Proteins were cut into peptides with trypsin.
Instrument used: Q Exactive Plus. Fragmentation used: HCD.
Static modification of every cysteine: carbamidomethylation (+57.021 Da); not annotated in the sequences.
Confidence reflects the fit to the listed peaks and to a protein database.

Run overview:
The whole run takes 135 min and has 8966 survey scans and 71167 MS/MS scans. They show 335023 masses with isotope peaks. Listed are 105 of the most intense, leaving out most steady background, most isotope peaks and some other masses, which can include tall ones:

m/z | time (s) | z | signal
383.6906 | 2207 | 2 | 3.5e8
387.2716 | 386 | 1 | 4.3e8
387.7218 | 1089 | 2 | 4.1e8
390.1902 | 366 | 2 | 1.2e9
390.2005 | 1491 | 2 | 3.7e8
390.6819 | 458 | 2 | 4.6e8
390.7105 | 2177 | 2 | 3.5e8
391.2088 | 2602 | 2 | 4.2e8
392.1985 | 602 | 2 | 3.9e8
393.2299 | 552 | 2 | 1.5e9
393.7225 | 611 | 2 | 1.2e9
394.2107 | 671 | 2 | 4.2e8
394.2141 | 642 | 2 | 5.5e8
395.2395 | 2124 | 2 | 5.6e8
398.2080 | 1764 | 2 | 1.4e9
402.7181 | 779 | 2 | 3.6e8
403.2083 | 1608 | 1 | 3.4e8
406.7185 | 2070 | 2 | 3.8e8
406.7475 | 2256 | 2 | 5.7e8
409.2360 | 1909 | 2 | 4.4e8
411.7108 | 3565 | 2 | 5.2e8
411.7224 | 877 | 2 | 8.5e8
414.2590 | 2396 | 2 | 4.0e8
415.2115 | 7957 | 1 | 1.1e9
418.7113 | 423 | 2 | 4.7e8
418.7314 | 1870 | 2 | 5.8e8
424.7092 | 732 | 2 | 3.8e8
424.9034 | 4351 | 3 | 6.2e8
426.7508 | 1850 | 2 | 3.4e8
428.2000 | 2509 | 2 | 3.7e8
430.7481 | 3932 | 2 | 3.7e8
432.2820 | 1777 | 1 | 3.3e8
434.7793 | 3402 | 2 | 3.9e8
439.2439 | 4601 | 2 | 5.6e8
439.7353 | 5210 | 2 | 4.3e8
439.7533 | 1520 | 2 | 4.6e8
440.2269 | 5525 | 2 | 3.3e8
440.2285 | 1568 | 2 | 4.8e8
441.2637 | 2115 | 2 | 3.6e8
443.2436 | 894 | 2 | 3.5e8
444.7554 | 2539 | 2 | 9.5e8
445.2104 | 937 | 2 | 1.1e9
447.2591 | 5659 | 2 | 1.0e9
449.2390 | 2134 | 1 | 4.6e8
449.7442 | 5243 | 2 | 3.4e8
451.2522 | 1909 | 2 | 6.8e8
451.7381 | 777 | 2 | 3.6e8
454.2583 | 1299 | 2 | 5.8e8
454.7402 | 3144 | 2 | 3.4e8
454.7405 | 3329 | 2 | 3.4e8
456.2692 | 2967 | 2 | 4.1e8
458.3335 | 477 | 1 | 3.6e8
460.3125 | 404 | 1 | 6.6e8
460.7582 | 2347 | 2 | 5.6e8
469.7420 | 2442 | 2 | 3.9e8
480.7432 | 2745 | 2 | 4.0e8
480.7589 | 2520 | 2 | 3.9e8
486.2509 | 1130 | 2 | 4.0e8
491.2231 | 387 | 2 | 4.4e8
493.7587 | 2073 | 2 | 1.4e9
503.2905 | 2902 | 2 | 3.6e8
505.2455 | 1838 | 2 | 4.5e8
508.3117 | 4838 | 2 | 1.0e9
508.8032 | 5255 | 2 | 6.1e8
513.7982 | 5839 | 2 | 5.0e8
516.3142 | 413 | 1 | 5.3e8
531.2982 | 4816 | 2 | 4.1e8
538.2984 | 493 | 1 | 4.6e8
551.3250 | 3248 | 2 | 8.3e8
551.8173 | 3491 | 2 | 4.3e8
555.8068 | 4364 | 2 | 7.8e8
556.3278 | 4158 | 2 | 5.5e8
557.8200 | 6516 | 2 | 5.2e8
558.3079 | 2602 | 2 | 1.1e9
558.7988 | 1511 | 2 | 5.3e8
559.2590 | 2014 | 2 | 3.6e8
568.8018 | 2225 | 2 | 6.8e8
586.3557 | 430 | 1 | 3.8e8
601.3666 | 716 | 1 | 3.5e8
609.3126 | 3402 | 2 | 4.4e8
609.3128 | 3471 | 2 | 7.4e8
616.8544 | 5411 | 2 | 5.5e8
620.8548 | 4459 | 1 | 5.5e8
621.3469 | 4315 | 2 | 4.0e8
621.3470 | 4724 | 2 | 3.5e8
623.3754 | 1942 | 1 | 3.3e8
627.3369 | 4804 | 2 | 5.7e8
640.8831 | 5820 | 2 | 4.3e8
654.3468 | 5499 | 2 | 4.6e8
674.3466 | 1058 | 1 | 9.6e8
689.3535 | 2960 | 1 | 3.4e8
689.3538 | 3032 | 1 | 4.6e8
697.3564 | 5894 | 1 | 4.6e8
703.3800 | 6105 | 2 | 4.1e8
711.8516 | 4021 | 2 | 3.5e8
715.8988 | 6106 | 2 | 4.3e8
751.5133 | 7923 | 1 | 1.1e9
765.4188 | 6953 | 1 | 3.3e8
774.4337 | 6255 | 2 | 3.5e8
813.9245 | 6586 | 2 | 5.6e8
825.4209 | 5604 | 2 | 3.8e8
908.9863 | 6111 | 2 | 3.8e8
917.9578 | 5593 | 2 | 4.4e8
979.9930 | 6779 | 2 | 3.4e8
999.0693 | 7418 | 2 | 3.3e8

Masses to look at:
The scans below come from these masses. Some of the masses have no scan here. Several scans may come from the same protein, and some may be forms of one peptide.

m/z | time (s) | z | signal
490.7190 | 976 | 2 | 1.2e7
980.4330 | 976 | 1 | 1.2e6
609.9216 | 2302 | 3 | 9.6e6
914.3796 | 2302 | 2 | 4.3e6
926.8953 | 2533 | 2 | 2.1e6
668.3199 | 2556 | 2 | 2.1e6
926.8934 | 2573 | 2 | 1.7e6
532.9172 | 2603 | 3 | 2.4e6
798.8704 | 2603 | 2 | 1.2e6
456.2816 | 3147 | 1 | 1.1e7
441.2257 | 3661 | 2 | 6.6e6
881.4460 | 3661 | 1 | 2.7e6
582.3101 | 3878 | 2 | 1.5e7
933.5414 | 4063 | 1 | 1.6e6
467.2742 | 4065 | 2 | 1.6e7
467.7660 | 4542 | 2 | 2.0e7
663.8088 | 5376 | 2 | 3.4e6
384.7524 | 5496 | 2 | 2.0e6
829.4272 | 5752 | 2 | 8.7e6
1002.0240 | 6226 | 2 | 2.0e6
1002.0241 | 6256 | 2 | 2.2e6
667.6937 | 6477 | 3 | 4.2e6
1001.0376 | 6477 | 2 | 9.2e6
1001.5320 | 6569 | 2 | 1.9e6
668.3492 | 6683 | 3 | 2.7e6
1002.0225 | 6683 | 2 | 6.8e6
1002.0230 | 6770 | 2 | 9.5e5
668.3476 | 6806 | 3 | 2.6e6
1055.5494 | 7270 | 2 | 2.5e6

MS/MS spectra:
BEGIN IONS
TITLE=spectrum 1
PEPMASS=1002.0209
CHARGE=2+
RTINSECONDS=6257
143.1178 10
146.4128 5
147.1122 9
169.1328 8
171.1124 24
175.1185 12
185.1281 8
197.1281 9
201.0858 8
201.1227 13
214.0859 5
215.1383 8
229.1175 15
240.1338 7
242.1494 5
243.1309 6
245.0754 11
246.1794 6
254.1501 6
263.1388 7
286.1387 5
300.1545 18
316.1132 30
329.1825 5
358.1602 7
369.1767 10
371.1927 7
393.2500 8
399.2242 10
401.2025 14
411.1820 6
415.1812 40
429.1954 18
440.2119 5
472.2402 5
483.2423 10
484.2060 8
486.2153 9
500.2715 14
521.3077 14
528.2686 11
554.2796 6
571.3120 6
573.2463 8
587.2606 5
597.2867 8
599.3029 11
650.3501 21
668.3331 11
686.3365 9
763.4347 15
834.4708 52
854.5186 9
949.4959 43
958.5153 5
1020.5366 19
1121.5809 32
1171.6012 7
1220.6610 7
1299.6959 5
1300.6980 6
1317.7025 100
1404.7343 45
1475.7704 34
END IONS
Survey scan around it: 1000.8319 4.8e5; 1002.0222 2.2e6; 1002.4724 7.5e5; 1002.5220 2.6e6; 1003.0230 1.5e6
Top candidate: VAEDIASPVTAN[Deamidated]AIQ[Deamidated]QFVK
P(correct): 98%
Assigned peaks:
- y1, 147.1122
- y2, 246.1794
- y3, 393.2500
- y4, 521.3077
- y5, 650.3501
- y6, 763.4347
- y7, 834.4708
- y8, 949.4959
- y9, 1020.5366
- y10, 1121.5809
- y11, 1220.6610
- y12, 1317.7025
- y13, 1404.7343
- y14, 1475.7704
- b2, 171.1124
- b3, 300.1545
- b4, 415.1812
- b5, 528.2686
- b6, 599.3029
- b7, 686.3365
- y12-18, 1299.6959
- a2, 143.1178
- a5, 500.2715
- a6, 571.3120
- internal PV-28, 169.1328
- internal IA, 185.1281
- internal PV, 197.1281
- internal AE, 201.0858
- internal VT, 201.1227
- internal DI, 229.1175
- internal ED, 245.0754
- internal AED, 316.1132
- internal EDI, 358.1602
- internal IQ[Deamidated]Q, 371.1927
- internal AEDI, 429.1954
- y12-18 M+1, 1300.6980

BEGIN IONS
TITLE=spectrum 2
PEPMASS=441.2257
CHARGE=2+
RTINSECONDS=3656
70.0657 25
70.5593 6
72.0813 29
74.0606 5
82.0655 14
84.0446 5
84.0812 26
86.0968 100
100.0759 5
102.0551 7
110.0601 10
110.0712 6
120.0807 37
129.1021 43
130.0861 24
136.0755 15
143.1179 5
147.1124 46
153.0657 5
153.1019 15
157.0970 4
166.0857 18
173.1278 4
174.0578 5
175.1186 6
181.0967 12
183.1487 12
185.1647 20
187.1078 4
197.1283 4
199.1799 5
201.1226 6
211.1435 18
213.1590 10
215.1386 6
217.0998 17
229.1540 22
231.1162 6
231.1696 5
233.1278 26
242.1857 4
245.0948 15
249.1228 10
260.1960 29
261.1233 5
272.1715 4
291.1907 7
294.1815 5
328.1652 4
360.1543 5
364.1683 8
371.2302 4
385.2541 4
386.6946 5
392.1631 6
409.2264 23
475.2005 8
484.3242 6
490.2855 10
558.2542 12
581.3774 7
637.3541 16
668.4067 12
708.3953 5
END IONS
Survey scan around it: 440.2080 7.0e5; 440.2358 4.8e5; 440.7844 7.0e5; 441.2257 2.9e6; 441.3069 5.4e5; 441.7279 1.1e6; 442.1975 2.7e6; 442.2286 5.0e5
Top candidate: [Delta:H(2)C(2)]-M[Oxidation]AFTEIK
P(correct): 90%
Assigned peaks:
- y1, 147.1124
- y2, 260.1960
- y4, 490.2855
- y5, 637.3541
- y6, 708.3953
- b1, 174.0578
- b2, 245.0948
- b3, 392.1631
- y1-18, 129.1021
- y1-17, 130.0861
- y2-18, 242.1857
- y3-18, 371.2302
- b2-64, 181.0967
- b3-64, 328.1652
- b4-18, 475.2005
- b5-64, 558.2542
- a2, 217.0998
- a3, 364.1683
- precursor-64^2, 409.2264
- immonium T, 74.0606
- immonium E-18, 84.0446
- immonium K-17, 84.0812
- immonium L/I, 86.0968
- immonium E, 102.0551
- immonium F, 120.0807

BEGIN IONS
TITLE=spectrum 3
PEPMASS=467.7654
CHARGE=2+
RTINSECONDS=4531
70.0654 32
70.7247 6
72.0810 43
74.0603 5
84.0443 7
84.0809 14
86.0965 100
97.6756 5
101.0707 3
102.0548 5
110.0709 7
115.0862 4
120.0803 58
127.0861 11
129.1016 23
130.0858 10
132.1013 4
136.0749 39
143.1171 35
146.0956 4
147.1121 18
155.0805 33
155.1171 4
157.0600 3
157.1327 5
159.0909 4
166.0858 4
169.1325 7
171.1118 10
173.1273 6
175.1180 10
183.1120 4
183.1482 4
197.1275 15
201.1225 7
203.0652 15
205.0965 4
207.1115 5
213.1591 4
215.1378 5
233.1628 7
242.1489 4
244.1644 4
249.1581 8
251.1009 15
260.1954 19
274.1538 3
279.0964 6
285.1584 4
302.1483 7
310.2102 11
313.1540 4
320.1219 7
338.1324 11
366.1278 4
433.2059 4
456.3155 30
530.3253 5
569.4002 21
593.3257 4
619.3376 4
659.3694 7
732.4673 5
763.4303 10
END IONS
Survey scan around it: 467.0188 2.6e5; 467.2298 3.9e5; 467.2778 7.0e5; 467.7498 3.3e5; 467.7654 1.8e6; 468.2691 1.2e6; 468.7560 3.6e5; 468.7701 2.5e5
Top candidate: SN[Deamidated]YLPVIK
P(correct): 98%
Assigned peaks:
- y1, 147.1121
- y2, 260.1954
- y4, 456.3155
- y5, 569.4002
- y6, 732.4673
- b2, 203.0652
- b3, 366.1278
- y1-18, 129.1016
- y1-17, 130.0858
- a3, 338.1324
- internal PV-28, 169.1325
- internal PV, 197.1275
- internal VI, 213.1591
- internal N[Deamidated]Y-28, 251.1009
- internal N[Deamidated]Y, 279.0964
- internal LPV, 310.2102
- immonium P, 70.0654
- immonium V, 72.0810
- immonium K-17, 84.0809
- immonium L/I, 86.0965
- immonium Y, 136.0749

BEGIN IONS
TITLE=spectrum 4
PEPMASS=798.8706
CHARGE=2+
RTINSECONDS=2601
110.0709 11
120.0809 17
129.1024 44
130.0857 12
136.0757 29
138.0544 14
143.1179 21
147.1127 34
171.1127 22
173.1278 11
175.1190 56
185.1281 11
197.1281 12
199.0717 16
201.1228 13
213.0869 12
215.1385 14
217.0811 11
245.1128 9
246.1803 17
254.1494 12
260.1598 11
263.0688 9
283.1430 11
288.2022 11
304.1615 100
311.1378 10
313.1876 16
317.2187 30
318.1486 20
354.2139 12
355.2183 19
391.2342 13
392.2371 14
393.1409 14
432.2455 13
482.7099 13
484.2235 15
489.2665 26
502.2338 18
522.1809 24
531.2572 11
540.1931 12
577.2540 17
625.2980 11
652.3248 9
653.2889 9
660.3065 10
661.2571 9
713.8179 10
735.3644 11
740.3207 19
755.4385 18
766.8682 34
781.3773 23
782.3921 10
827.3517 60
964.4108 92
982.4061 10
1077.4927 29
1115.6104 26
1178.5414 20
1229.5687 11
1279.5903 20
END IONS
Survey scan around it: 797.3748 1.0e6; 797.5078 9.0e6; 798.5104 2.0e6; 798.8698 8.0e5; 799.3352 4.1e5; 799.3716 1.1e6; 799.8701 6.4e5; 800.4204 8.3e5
Top candidate: GIM[Oxidation]TTIHSYTGDQ[Deamidated]R
P(correct): 99%
Assigned peaks:
- y1, 175.1190
- y2, 304.1615
- y5, 577.2540
- y6, 740.3207
- y7, 827.3517
- y8, 964.4108
- y8^2, 482.7099
- y9, 1077.4927
- y11, 1279.5903
- y12^2, 713.8179
- b2, 171.1127
- b3, 318.1486
- b11, 1178.5414
- b3-64, 254.1494
- b5-18, 502.2338
- a2, 143.1179
- precursor-64^2, 766.8682
- internal TI-18, 197.1281
- internal TI, 215.1385
- immonium H, 110.0709
- immonium Y, 136.0757

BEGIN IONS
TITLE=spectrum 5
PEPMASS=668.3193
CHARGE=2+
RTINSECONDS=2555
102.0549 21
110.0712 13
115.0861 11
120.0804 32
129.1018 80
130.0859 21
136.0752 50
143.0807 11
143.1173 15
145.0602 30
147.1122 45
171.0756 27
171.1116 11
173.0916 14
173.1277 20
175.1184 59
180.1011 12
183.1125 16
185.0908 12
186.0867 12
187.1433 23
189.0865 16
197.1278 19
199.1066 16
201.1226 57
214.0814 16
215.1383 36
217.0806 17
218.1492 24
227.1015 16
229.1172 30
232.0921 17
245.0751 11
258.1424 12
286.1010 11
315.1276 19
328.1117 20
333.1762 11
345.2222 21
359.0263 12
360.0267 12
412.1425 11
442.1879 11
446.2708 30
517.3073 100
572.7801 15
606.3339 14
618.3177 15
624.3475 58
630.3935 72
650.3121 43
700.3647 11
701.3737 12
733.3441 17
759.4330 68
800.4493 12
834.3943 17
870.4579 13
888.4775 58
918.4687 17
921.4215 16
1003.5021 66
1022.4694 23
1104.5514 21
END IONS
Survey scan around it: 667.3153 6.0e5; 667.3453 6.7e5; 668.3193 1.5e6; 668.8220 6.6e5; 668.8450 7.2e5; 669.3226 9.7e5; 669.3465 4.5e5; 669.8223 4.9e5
Top candidate: SGSTDEEIATAVR
P(correct): 99%
Assigned peaks:
- y1, 175.1184
- y3, 345.2222
- y4, 446.2708
- y5, 517.3073
- y6, 630.3935
- y7, 759.4330
- y8, 888.4775
- y9, 1003.5021
- y10, 1104.5514
- b2, 145.0602
- b3, 232.0921
- y8-18, 870.4579
- b3-18, 214.0814
- b4-18, 315.1276
- immonium E, 102.0549

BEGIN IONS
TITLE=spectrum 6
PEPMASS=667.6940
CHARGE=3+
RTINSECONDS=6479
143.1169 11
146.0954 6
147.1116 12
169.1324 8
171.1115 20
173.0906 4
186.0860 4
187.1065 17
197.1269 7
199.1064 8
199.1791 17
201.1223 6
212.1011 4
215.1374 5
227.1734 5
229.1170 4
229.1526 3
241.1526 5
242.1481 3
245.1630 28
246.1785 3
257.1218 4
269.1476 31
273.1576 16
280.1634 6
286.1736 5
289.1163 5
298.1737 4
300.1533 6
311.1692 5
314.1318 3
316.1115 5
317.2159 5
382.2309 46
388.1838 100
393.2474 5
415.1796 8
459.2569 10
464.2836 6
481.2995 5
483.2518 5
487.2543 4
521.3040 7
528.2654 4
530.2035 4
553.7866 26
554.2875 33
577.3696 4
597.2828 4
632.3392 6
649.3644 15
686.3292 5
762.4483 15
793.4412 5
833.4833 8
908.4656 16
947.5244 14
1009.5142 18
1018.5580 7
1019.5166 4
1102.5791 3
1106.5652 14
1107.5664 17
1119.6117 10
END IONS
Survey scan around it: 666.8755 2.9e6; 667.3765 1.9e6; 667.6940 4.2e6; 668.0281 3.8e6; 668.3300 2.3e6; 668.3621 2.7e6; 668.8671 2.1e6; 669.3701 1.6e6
Relative to scan 1, this peptide measures about 1.97 Da lighter. Recurring here: that scan's b3, b4, b5, b7, y1, y2, y3 and y4. Shifted by that mass: scan 1's y8 to 947.5244, y9 to 1018.5580, y10 to 1119.6117.
Top candidate: VAEDIASPVTANAIQQFVK
P(correct): 99%
Assigned peaks:
- y1, 147.1116
- y2, 246.1785
- y3, 393.2474
- y3^2, 197.1269
- y4, 521.3040
- y5, 649.3644
- y6, 762.4483
- y7, 833.4833
- y8, 947.5244
- y9, 1018.5580
- y10, 1119.6117
- b2, 171.1115
- b3, 300.1533
- b4, 415.1796
- b5, 528.2654
- b7, 686.3292
- y2-17, 229.1526
- y5-17, 632.3392
- y10-17, 1102.5791
- a2, 143.1169
- internal ANA, 257.1218
- internal PVT-18, 280.1634
- internal PVT, 298.1737
- internal AED, 316.1115
- internal PVTAN, 483.2518
- internal PVTANA, 554.2875

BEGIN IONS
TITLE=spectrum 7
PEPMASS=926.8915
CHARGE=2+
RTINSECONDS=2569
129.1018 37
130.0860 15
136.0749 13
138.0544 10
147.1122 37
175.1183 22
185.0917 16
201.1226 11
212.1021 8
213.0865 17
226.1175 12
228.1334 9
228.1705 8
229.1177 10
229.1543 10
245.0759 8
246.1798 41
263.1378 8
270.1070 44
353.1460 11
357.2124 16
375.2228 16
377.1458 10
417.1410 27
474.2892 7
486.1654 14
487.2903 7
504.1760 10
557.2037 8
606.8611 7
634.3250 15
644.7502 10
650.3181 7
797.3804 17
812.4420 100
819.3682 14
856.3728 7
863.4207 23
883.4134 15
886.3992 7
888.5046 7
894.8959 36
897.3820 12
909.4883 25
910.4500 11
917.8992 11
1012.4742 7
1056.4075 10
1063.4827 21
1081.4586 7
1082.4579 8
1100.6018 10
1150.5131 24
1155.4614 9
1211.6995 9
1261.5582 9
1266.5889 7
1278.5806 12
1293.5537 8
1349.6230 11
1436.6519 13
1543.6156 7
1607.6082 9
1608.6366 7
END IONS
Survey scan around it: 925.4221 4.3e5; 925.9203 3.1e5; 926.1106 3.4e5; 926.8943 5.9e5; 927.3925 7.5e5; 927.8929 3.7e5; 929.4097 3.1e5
Top candidate: [Delta:H(2)C(2)]-DAGM[Oxidation]SAQSHEYCVEVK
P(correct): 90%
Assigned peaks:
- y1, 147.1122
- y2, 246.1798
- y3, 375.2228
- y4, 474.2892
- y5, 634.3250
- y6, 797.3804
- y8, 1063.4827
- y9, 1150.5131
- y10, 1278.5806
- y11, 1349.6230
- y12, 1436.6519
- y15^2, 856.3728
- b2, 213.0865
- b3, 270.1070
- b4, 417.1410
- b5, 504.1760
- b10, 1056.4075
- b14, 1607.6082
- y1-18, 129.1018
- y1-17, 130.0860
- y2-18, 228.1705
- y2-17, 229.1543
- y3-18, 357.2124
- y10-17, 1261.5582
- b4-64, 353.1460
- b5-18, 486.1654
- b6-18, 557.2037
- b11-64, 1155.4614
- b14-64, 1543.6156
- a2, 185.0917
- precursor-64^2, 894.8959
- precursor-18^2, 917.8992
- internal VE-28, 201.1226
- internal VE, 229.1177
- immonium Y, 136.0749

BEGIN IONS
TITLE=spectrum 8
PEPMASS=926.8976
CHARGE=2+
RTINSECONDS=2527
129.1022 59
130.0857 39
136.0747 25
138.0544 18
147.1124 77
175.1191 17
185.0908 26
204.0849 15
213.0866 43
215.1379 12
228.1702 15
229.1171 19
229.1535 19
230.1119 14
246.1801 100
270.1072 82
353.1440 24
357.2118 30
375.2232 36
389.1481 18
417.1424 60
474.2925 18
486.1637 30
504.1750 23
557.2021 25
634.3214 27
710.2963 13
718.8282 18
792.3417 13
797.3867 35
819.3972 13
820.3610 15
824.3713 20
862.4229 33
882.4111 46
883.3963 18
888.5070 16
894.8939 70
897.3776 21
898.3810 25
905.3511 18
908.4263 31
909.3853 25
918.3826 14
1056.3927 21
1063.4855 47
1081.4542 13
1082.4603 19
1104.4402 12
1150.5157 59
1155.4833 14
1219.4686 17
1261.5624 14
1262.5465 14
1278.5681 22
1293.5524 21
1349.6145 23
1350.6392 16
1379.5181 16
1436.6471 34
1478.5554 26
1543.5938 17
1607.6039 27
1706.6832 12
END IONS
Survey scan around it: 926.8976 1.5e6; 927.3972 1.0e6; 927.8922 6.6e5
Same precursor as scan 7. Recurring here: that scan's y4, y5, y6, y8, y9, y10, y11 and y12.
Top candidate: [Delta:H(2)C(2)]-DAGM[Oxidation]SAQSHEYCVEVK
P(correct): 85%
Assigned peaks:
- y1, 147.1124
- y2, 246.1801
- y3, 375.2232
- y4, 474.2925
- y5, 634.3214
- y6, 797.3867
- y8, 1063.4855
- y9, 1150.5157
- y10, 1278.5681
- y11, 1349.6145
- y12, 1436.6471
- y12^2, 718.8282
- y13^2, 792.3417
- b2, 213.0866
- b3, 270.1072
- b4, 417.1424
- b5, 504.1750
- b10, 1056.3927
- b11, 1219.4686
- b13, 1478.5554
- b14, 1607.6039
- b15, 1706.6832
- y1-18, 129.1022
- y1-17, 130.0857
- y2-18, 228.1702
- y2-17, 229.1535
- y3-18, 357.2118
- y7-18, 908.4263
- y10-17, 1261.5624
- b4-64, 353.1440
- b5-18, 486.1637
- b6-18, 557.2021
- a2, 185.0908
- a4, 389.1481
- precursor-64^2, 894.8939
- precursor-17^2, 918.3826
- internal VE, 229.1171
- immonium Y, 136.0747

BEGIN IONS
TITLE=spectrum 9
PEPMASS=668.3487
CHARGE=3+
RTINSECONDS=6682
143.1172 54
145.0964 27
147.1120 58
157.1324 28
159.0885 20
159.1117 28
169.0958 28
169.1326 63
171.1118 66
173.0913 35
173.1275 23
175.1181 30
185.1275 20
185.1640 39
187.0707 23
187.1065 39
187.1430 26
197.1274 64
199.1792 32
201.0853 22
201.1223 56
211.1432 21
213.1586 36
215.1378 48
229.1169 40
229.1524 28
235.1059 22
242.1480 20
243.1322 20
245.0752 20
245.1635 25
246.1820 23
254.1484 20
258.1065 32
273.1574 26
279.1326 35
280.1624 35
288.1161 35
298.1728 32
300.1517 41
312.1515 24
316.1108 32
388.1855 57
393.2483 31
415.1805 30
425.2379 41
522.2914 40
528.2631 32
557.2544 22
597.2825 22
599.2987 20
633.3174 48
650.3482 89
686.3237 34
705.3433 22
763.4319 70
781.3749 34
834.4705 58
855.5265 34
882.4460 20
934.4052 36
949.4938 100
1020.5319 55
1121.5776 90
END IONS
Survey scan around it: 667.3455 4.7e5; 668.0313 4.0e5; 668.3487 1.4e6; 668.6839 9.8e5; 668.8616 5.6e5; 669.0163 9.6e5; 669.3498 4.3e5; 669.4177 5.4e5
Same neutral mass as scan 1, in a different charge state, but 7 min later. A modification may sit on another residue here, which would move the fragments between the two sites. Shared peaks include that scan's y2, y3, y5, y6, y7, y8, y9 and y10.
Top candidate: VAEDIASPVTAN[Deamidated]AIQQ[Deamidated]FVK
P(correct): 98%
Assigned peaks:
- y1, 147.1120
- y2, 246.1820
- y3, 393.2483
- y3^2, 197.1274
- y4, 522.2914
- y5, 650.3482
- y6, 763.4319
- y7, 834.4705
- y8, 949.4938
- y9, 1020.5319
- y10, 1121.5776
- b2, 171.1118
- b3, 300.1517
- b4, 415.1805
- b5, 528.2631
- b6, 599.2987
- b9, 882.4460
- y2-17, 229.1524
- y5-17, 633.3174
- a2, 143.1172
- internal TA-28, 145.0964
- internal IA-28, 157.1324
- internal TA, 173.0913
- internal VT-28, 173.1275
- internal IA, 185.1275
- internal AN[Deamidated], 187.0707
- internal AE, 201.0853
- internal VT, 201.1223
- internal DI, 229.1169
- internal IQ, 242.1480
- internal ED, 245.0752
- internal QQ[Deamidated], 258.1065
- internal PVT-18, 280.1624
- internal TAN[Deamidated], 288.1161
- internal PVT, 298.1728
- internal AED, 316.1108

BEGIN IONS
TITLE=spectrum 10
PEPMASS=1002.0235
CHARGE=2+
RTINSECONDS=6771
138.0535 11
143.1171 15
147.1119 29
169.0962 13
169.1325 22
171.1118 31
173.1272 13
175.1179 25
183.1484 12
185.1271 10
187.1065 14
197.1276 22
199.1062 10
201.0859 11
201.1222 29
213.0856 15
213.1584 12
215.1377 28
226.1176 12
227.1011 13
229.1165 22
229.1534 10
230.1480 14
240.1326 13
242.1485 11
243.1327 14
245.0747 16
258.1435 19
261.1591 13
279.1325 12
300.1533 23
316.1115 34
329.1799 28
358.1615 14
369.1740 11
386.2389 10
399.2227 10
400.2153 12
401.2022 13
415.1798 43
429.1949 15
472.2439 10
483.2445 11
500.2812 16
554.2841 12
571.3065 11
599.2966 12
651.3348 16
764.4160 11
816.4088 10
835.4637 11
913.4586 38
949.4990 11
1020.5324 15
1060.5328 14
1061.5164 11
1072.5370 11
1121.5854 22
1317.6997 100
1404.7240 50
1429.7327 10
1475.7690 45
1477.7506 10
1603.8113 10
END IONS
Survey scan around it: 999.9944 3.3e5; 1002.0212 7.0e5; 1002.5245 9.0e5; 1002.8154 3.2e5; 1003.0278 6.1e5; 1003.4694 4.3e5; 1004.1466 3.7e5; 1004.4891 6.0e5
Same precursor as scan 1, but 9 min later. A modification may sit on another residue here, which would move the fragments between the two sites. Recurring here: that scan's b6, y1, y8, y9, y10, y12, y13 and y14.
Top candidate: VAEDIASPVTANAIQ[Deamidated]Q[Deamidated]FVK
P(correct): 95%
Assigned peaks:
- y1, 147.1119
- y5, 651.3348
- y6, 764.4160
- y7, 835.4637
- y8, 949.4990
- y9, 1020.5324
- y10, 1121.5854
- y12, 1317.6997
- y13, 1404.7240
- y14, 1475.7690
- b2, 171.1118
- b3, 300.1533
- b4, 415.1798
- b6, 599.2966
- y2-17, 229.1534
- a2, 143.1171
- a6, 571.3065
- internal AED, 316.1115
- internal EDI, 358.1615
- internal AEDI, 429.1949

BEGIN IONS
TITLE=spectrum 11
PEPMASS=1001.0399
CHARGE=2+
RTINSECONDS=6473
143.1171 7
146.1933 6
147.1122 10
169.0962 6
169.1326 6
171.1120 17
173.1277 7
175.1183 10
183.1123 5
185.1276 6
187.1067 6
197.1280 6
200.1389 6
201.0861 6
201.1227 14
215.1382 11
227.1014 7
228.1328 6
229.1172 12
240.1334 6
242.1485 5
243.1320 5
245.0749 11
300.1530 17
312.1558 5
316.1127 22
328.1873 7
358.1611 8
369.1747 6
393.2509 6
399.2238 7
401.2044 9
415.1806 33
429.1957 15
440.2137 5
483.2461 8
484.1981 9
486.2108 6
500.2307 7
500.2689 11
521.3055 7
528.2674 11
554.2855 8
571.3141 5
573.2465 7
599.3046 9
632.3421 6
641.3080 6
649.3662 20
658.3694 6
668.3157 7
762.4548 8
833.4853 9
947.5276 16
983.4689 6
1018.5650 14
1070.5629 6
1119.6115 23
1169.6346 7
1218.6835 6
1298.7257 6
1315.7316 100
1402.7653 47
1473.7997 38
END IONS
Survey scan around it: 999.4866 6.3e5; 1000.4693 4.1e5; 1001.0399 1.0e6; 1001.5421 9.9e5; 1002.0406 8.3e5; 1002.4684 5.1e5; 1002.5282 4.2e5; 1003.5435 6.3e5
Same neutral mass as scan 6, in a different charge state and at about the same time. Recurring here: scan 6's y3, y4, y5, y6, y7, y8, y9 and y10.
Top candidate: VAEDIASPVTANAIQQFVK
P(correct): 99%
Assigned peaks:
- y1, 147.1122
- y3, 393.2509
- y4, 521.3055
- y5, 649.3662
- y6, 762.4548
- y7, 833.4853
- y8, 947.5276
- y9, 1018.5650
- y10, 1119.6115
- y11, 1218.6835
- y12, 1315.7316
- y12^2, 658.3694
- y13, 1402.7653
- y14, 1473.7997
- b2, 171.1120
- b3, 300.1530
- b4, 415.1806
- b5, 528.2674
- b6, 599.3046
- y5-17, 632.3421
- a2, 143.1171
- a5, 500.2689
- internal PV-28, 169.1326
- internal VT-28, 173.1277
- internal VT-18, 183.1123
- internal IA, 185.1276
- internal PV, 197.1280
- internal AE, 201.0861
- internal VT, 201.1227
- internal DI, 229.1172
- internal IQ, 242.1485
- internal ED, 245.0749
- internal AED, 316.1127
- internal EDI, 358.1611
- internal AEDI, 429.1957

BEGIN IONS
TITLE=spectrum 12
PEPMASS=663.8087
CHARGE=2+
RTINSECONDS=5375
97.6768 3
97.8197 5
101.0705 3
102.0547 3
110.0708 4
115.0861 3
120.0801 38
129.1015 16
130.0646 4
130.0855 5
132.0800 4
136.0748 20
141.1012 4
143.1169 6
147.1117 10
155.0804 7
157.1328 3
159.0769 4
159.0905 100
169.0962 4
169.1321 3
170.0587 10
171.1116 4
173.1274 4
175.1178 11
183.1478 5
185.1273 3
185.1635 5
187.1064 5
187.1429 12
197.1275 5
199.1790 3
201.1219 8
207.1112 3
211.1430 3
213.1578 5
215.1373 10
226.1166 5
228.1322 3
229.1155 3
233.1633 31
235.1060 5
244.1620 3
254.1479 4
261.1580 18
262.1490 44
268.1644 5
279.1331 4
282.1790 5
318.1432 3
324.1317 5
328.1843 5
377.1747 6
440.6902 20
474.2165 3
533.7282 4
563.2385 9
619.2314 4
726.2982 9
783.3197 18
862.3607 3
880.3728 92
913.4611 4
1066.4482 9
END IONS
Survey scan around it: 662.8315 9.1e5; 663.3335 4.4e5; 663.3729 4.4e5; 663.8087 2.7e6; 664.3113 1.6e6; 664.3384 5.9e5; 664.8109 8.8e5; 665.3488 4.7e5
Top candidate: FIWPGYGEN[Deamidated]SR
P(correct): 99%
Assigned peaks:
- y1, 175.1178
- y2, 262.1490
- y3, 377.1747
- y5, 563.2385
- y6, 726.2982
- y7, 783.3197
- y8, 880.3728
- y8^2, 440.6902
- y9, 1066.4482
- y9^2, 533.7282
- b2, 261.1580
- y8-18, 862.3607
- a2, 233.1633
- internal PG, 155.0804
- internal PGY, 318.1432
- internal PGYGEN[Deamidated], 619.2314
- immonium E, 102.0547
- immonium F, 120.0801
- immonium Y, 136.0748
- immonium W, 159.0905

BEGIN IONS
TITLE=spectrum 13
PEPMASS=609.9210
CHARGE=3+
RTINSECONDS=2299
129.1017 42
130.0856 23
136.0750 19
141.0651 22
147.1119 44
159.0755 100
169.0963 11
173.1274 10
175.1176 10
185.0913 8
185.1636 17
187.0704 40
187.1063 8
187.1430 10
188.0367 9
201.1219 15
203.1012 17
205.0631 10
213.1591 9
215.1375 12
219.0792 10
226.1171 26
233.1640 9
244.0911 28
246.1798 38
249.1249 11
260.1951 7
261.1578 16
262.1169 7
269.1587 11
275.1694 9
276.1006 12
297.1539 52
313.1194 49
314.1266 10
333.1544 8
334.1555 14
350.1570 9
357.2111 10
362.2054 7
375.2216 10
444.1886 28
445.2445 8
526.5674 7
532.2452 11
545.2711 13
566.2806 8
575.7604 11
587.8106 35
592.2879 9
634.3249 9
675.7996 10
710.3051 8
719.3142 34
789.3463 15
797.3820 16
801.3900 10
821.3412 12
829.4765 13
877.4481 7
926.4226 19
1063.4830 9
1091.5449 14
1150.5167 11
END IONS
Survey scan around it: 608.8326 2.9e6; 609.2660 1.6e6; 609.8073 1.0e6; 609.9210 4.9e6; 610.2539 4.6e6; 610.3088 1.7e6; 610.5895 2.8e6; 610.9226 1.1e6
Relative to scan 7, this peptide measures about 25.03 Da lighter. The peaks in common include scan 7's y1, y2, y3, y5, y6, y8 and y9.
Top candidate: DAGM[Oxidation]SAQ[Deamidated]SHEYCVEVK
P(correct): 95%
Assigned peaks:
- y1, 147.1119
- y2, 246.1798
- y3, 375.2216
- y5, 634.3249
- y6, 797.3820
- y7, 926.4226
- y8, 1063.4830
- y8^2, 532.2452
- y9, 1150.5167
- y9^2, 575.7604
- y11^2, 675.7996
- y12^2, 719.3142
- y14^2, 821.3412
- b2, 187.0704
- b3, 244.0911
- y1-18, 129.1017
- y1-17, 130.0856
- y3-18, 357.2111
- y12-18^2, 710.3051
- y14-64^2, 789.3463
- a2, 159.0755
- internal GM[Oxidation], 205.0631
- internal AGM[Oxidation], 276.1006
- immonium Y, 136.0750

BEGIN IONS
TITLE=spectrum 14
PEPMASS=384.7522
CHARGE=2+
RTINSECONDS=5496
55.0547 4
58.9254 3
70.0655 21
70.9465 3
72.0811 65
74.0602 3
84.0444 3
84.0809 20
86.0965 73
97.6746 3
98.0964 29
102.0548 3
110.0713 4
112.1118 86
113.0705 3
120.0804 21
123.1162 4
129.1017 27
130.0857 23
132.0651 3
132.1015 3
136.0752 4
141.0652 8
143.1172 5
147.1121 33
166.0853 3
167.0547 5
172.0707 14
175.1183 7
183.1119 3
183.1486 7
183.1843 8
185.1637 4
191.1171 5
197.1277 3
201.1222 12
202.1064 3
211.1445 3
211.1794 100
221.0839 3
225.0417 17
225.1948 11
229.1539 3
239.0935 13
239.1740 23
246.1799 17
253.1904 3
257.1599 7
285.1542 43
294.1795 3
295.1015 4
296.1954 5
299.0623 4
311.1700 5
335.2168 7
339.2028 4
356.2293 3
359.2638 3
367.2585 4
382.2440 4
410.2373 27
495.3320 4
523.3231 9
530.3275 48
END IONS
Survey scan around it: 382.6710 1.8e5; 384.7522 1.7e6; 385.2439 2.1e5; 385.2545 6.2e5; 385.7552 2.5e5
Top candidate: [Delta:H(2)C(2)]-VIGNLVK
P(correct): 85%
Assigned peaks:
- y1, 147.1121
- y2, 246.1799
- y3, 359.2638
- y5, 530.3275
- b2, 239.1740
- b3, 296.1954
- b4, 410.2373
- b5, 523.3231
- y1-18, 129.1017
- y1-17, 130.0857
- y2-17, 229.1539
- a1, 98.0964
- a2, 211.1794
- a4, 382.2440
- internal GN, 172.0707
- internal IGN, 285.1542
- immonium V, 72.0811
- immonium K-17, 84.0809
- immonium L/I, 86.0965

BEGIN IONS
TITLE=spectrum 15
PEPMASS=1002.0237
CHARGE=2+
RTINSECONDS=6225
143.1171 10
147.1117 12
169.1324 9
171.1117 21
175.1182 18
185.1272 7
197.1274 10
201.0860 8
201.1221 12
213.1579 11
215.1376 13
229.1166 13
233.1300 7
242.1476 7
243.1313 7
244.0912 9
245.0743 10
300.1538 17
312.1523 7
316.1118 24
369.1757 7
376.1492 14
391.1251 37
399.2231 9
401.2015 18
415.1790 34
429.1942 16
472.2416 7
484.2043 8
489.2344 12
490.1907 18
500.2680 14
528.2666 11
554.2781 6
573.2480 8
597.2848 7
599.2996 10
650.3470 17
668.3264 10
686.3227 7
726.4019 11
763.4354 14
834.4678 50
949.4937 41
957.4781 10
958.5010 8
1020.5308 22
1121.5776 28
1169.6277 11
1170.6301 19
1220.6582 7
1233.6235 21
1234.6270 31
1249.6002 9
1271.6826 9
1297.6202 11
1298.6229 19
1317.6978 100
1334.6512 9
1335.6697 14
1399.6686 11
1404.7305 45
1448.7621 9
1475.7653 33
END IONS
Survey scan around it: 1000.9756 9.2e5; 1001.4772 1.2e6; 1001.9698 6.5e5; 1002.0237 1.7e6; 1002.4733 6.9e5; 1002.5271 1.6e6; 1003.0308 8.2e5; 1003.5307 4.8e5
The same precursor as scan 10, but 9 min earlier. A modification may sit on another residue here, which would move the fragments between the two sites. The peaks in common include scan 10's b6, y1, y8, y9, y10, y12, y13 and y14.
Top candidate: VAEDIASPVTAN[Deamidated]AIQ[Deamidated]QFVK
P(correct): 55%
Also possible: VAEDIASPVTAN[Deamidated]AIQQ[Deamidated]FVK, 40%
The doubt is over which residue is modified.
Assigned peaks, assuming the first:
- y1, 147.1117
- y5, 650.3470
- y6, 763.4354
- y7, 834.4678
- y8, 949.4937
- y9, 1020.5308
- y10, 1121.5776
- y12, 1317.6978
- y13, 1404.7305
- y14, 1475.7653
- b2, 171.1117
- b3, 300.1538
- b4, 415.1790
- b5, 528.2666
- b6, 599.2996
- b7-18, 668.3264
- b14-18, 1335.6697
- a2, 143.1171
- a5, 500.2680
- internal PV-28, 169.1324
- internal IA, 185.1272
- internal PV, 197.1274
- internal AE, 201.0860
- internal VT, 201.1221
- internal IQ[Deamidated]-28, 215.1376
- internal DI, 229.1166
- internal IQ[Deamidated], 243.1313
- internal ED, 245.0743
- internal AED, 316.1118
- internal AEDI, 429.1942

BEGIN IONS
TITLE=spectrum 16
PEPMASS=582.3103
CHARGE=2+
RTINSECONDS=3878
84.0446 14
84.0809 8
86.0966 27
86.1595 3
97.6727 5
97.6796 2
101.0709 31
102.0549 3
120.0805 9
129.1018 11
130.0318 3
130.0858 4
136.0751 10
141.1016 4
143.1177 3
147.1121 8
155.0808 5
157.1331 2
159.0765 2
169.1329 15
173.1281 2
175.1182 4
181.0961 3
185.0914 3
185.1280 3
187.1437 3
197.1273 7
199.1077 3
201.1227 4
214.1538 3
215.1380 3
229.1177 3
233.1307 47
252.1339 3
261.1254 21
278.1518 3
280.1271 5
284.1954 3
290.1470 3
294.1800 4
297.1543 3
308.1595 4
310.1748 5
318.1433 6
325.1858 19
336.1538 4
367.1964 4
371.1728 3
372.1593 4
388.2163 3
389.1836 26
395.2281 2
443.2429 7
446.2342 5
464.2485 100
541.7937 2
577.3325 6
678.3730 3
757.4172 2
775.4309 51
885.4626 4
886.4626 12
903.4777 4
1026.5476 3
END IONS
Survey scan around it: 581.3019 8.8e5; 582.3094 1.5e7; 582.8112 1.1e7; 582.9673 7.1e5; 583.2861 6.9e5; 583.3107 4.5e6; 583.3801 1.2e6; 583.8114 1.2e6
Top candidate: M[Oxidation]LQPTIPGYK
P(correct): 99%
Assigned peaks:
- y1, 147.1121
- y2, 310.1748
- y3, 367.1964
- y4, 464.2485
- y5, 577.3325
- y6, 678.3730
- y7, 775.4309
- y7^2, 388.2163
- b2, 261.1254
- b3, 389.1836
- y1-18, 129.1018
- y1-17, 130.0858
- y4-18, 446.2342
- y7-18, 757.4172
- y8-17, 886.4626
- y8-18^2, 443.2429
- b2-64, 197.1273
- b3-64, 325.1858
- b3-18, 371.1728
- b3-17, 372.1593
- a2, 233.1307
- internal PG, 155.0808
- internal PT-18, 181.0961
- internal TI-28, 187.1437
- internal PT, 199.1077
- internal TI, 215.1380
- internal PGY, 318.1433
- immonium Q-17, 84.0446
- immonium K-17, 84.0809
- immonium L/I, 86.0966
- immonium Q, 101.0709
- immonium Y, 136.0751

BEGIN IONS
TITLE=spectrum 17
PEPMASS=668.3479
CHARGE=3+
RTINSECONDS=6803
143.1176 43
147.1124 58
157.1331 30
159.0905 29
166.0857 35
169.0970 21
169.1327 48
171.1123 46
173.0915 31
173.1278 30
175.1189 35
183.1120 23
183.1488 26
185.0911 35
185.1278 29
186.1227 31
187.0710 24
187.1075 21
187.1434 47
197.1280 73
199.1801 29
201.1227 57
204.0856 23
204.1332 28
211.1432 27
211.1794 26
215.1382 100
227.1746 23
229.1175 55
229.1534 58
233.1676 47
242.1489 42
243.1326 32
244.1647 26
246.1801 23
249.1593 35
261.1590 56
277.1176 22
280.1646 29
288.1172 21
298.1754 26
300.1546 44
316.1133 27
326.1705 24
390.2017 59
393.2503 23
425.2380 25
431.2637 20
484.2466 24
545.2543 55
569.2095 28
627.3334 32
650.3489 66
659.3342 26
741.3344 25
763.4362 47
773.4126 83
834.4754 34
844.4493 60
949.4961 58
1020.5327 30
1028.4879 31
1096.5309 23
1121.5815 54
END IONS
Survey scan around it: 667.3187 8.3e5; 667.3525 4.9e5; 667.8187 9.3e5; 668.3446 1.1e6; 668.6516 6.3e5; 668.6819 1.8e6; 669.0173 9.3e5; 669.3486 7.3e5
The same precursor as scan 9, but 2 min later. A modification may sit on another residue here, which would move the fragments between the two sites. Recurring here: that scan's y3, y3^2, y5, y6, y7, y8, y9 and y10.
Top candidate: VAEDIASPVTAN[Deamidated]AIQ[Deamidated]QFVK
P(correct): 55%
Also possible: VAEDIASPVTAN[Deamidated]AIQQ[Deamidated]FVK, 45%
The doubt is over which residue is modified.
Assigned peaks, assuming the first:
- y1, 147.1124
- y2, 246.1801
- y3, 393.2503
- y3^2, 197.1280
- y4^2, 261.1590
- y5, 650.3489
- y6, 763.4362
- y7, 834.4754
- y8, 949.4961
- y9, 1020.5327
- y10, 1121.5815
- b2, 171.1123
- b3, 300.1546
- y2-17, 229.1534
- a2, 143.1176
- internal PVT-18, 280.1646
- internal TAN[Deamidated], 288.1172
- internal PVT, 298.1754
- internal AED, 316.1133

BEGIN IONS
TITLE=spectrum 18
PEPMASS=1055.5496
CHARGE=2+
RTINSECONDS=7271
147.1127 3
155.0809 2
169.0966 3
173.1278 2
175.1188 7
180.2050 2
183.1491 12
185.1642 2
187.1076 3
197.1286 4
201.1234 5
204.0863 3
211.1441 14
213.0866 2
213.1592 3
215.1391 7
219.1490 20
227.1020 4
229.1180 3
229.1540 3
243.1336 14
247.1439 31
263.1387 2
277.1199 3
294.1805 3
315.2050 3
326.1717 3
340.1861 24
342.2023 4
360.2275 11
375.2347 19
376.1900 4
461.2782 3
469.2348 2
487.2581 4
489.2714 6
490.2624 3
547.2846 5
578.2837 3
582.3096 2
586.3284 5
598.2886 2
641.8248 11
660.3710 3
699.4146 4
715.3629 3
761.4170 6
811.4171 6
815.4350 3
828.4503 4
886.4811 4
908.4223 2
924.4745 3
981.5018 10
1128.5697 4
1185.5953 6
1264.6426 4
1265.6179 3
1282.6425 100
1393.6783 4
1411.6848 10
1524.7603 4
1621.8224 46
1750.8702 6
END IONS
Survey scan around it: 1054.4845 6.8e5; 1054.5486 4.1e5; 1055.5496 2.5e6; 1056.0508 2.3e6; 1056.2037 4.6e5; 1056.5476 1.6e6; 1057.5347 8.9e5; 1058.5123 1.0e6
Top candidate: FVLEPLEPGFGYTLGN[Deamidated]SLR
P(correct): 99%
Assigned peaks:
- y1, 175.1188
- y3, 375.2347
- y4, 490.2624
- y5, 547.2846
- y6, 660.3710
- y7, 761.4170
- y8, 924.4745
- y9, 981.5018
- y10, 1128.5697
- y11, 1185.5953
- y12, 1282.6425
- y12^2, 641.8248
- y13, 1411.6848
- y14, 1524.7603
- y15, 1621.8224
- y15^2, 811.4171
- y16, 1750.8702
- b2, 247.1439
- b3, 360.2275
- b4, 489.2714
- b5, 586.3284
- b6, 699.4146
- b7, 828.4503
- y12-18, 1264.6426
- y12-17, 1265.6179
- y13-18, 1393.6783
- a2, 219.1490
- a4, 461.2782
- internal PG, 155.0809
- internal SL-28, 173.1278
- internal PL-28, 183.1491
- internal VL-28, 185.1642
- internal TL-18, 197.1286
- internal SL, 201.1234
- internal PL, 211.1441
- internal VL, 213.1592
- internal TL, 215.1391
- internal EP, 227.1020
- internal LE, 243.1336
- internal LEP, 340.1861
- internal VLE, 342.2023

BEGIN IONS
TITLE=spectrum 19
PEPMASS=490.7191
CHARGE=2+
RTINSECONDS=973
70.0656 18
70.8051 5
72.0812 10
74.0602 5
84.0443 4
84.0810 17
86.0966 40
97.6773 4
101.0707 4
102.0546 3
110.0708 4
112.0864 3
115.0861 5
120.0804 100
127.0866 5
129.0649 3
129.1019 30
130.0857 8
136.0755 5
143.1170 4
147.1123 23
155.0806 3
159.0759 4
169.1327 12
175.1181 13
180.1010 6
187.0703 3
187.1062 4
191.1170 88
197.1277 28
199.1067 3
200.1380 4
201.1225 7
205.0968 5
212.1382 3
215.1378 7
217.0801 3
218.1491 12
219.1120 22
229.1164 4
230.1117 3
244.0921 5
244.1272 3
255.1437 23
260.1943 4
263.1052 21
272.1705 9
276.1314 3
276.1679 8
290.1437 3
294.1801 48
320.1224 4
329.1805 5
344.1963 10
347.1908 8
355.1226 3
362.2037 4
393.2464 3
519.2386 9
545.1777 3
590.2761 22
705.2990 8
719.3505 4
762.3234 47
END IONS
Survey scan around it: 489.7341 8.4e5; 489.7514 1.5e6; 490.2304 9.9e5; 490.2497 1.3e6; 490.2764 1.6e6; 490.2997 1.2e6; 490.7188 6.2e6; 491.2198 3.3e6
Top candidate: AFGN[Deamidated]AGDEAK
P(correct): 99%
Assigned peaks:
- y1, 147.1123
- y2, 218.1491
- y3, 347.1908
- y5, 519.2386
- y6, 590.2761
- y7, 705.2990
- y8, 762.3234
- b2, 219.1120
- b3, 276.1314
- y1-18, 129.1019
- y1-17, 130.0857
- y2-18, 200.1380
- y2-17, 201.1225
- y3-18, 329.1805
- a2, 191.1170
- internal AG-28, 101.0707
- internal AG, 129.0649
- internal N[Deamidated]A-28, 159.0759
- internal N[Deamidated]A, 187.0703
- internal FG, 205.0968
- internal GN[Deamidated]A, 244.0921
- internal FGN[Deamidated], 320.1224
- immonium E-18, 84.0443
- immonium K-17, 84.0810
- immonium E, 102.0546
- immonium F, 120.0804

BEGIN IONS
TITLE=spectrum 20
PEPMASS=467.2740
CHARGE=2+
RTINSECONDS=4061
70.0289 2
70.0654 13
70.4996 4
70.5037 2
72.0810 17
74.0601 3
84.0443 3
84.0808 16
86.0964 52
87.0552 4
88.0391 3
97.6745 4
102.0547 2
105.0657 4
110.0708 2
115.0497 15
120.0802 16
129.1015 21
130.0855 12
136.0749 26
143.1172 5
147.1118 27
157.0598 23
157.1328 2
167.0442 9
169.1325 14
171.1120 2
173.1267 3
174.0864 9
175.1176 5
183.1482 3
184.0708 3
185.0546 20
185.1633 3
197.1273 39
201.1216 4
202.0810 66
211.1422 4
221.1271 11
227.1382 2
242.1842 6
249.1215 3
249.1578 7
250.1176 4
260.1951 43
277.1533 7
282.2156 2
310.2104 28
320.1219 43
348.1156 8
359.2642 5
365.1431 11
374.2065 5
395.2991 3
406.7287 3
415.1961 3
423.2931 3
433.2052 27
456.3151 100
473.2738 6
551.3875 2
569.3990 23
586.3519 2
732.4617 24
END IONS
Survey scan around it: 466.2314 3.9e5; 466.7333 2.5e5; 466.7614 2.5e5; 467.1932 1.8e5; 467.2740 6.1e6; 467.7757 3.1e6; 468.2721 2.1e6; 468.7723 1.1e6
Relative to scan 3, this peptide measures about 0.98 Da lighter. Recurring here: scan 3's y1, y2, y4, y5 and y6. Moved by the same mass: that scan's b2 to 202.0810, b3 to 365.1431.
Top candidate: SNYLPVIK
P(correct): 99%
Assigned peaks:
- y1, 147.1118
- y2, 260.1951
- y3, 359.2642
- y4, 456.3151
- y5, 569.3990
- y6, 732.4617
- b2, 202.0810
- b3, 365.1431
- y1-18, 129.1015
- y1-17, 130.0855
- y2-18, 242.1842
- b2-18, 184.0708
- b2-17, 185.0546
- b3-17, 348.1156
- a2, 174.0864
- internal PV-28, 169.1325
- internal LP-28, 183.1482
- internal PV, 197.1273
- internal LP, 211.1422
- internal YL-28, 249.1578
- internal YL, 277.1533
- internal LPV, 310.2104
- internal YLP, 374.2065
- internal LPVI, 423.2931
- internal YLPV, 473.2738
- immonium P, 70.0654
- immonium V, 72.0810
- immonium K-17, 84.0808
- immonium L/I, 86.0964
- immonium N, 87.0552
- immonium Y, 136.0749

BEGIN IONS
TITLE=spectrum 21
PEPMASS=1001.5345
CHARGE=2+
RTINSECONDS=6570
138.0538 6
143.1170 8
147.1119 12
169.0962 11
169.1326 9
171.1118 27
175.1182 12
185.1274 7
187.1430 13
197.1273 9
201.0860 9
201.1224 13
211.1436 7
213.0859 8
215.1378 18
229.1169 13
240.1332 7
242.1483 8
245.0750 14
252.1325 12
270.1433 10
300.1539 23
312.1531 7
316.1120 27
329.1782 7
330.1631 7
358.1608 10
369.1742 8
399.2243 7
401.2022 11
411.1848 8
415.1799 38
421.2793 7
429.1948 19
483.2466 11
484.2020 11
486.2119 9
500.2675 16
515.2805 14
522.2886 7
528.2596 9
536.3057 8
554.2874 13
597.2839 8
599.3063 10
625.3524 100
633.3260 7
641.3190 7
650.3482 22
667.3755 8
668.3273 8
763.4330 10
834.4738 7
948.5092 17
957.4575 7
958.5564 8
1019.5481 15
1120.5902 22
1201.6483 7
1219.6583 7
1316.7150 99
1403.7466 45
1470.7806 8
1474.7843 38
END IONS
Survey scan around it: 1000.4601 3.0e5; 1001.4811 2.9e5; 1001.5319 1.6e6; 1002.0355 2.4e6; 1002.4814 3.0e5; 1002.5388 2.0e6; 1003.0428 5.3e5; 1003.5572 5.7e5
Against scan 9, this peptide measures about 0.97 Da lighter. Shared peaks include that scan's b4, b5, b6, y1, y4, y5, y6 and y7. Shifted by that mass: scan 9's y8 to 948.5092, y9 to 1019.5481, y10 to 1120.5902.
Top candidate: VAEDIASPVTANAIQQ[Deamidated]FVK
P(correct): 85%
Assigned peaks:
- y1, 147.1119
- y4, 522.2886
- y5, 650.3482
- y6, 763.4330
- y7, 834.4738
- y8, 948.5092
- y9, 1019.5481
- y10, 1120.5902
- y11, 1219.6583
- y12, 1316.7150
- y13, 1403.7466
- y14, 1474.7843
- b2, 171.1118
- b3, 300.1539
- b4, 415.1799
- b5, 528.2596
- b6, 599.3063
- y5-17, 633.3260
- y11-18, 1201.6483
- b7-18, 668.3273
- a2, 143.1170
- a5, 500.2675
- internal PV-28, 169.1326
- internal IA, 185.1274
- internal PV, 197.1273
- internal AE, 201.0860
- internal VT, 201.1224
- internal DI, 229.1169
- internal IQ, 242.1483
- internal ED, 245.0750
- internal AED, 316.1120
- internal EDI, 358.1608
- internal AEDI, 429.1948
- internal PVTANA, 554.2874

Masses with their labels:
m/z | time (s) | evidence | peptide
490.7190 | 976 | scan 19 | AFGN[Deamidated]AGDEAK
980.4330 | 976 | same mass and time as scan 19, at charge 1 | AFGN[Deamidated]AGDEAK
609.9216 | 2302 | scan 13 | DAGM[Oxidation]SAQ[Deamidated]SHEYCVEVK
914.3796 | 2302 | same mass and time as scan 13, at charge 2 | DAGM[Oxidation]SAQ[Deamidated]SHEYCVEVK
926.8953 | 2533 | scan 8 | [Delta:H(2)C(2)]-DAGM[Oxidation]SAQSHEYCVEVK
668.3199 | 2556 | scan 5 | SGSTDEEIATAVR
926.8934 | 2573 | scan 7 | [Delta:H(2)C(2)]-DAGM[Oxidation]SAQSHEYCVEVK
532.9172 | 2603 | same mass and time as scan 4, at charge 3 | GIM[Oxidation]TTIHSYTGDQ[Deamidated]R
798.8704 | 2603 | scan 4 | GIM[Oxidation]TTIHSYTGDQ[Deamidated]R
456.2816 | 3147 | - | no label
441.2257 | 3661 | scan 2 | [Delta:H(2)C(2)]-M[Oxidation]AFTEIK
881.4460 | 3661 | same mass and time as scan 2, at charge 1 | [Delta:H(2)C(2)]-M[Oxidation]AFTEIK
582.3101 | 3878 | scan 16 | M[Oxidation]LQPTIPGYK
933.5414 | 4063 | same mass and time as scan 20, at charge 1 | SNYLPVIK
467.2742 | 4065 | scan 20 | SNYLPVIK
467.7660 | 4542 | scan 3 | SN[Deamidated]YLPVIK
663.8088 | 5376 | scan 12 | FIWPGYGEN[Deamidated]SR
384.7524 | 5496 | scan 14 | [Delta:H(2)C(2)]-VIGNLVK
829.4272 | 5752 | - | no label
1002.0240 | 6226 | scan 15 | VAEDIASPVTAN[Deamidated]AIQ[Deamidated]QFVK (site uncertain)
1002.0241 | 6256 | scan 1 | VAEDIASPVTAN[Deamidated]AIQ[Deamidated]QFVK
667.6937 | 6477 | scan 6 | VAEDIASPVTANAIQQFVK
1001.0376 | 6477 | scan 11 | VAEDIASPVTANAIQQFVK
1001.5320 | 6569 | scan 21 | VAEDIASPVTANAIQQ[Deamidated]FVK
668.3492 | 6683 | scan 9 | VAEDIASPVTAN[Deamidated]AIQQ[Deamidated]FVK
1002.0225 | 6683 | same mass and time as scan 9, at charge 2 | VAEDIASPVTAN[Deamidated]AIQQ[Deamidated]FVK
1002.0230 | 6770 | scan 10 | VAEDIASPVTANAIQ[Deamidated]Q[Deamidated]FVK
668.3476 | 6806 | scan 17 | VAEDIASPVTAN[Deamidated]AIQ[Deamidated]QFVK (site uncertain)
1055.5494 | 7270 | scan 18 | FVLEPLEPGFGYTLGN[Deamidated]SLR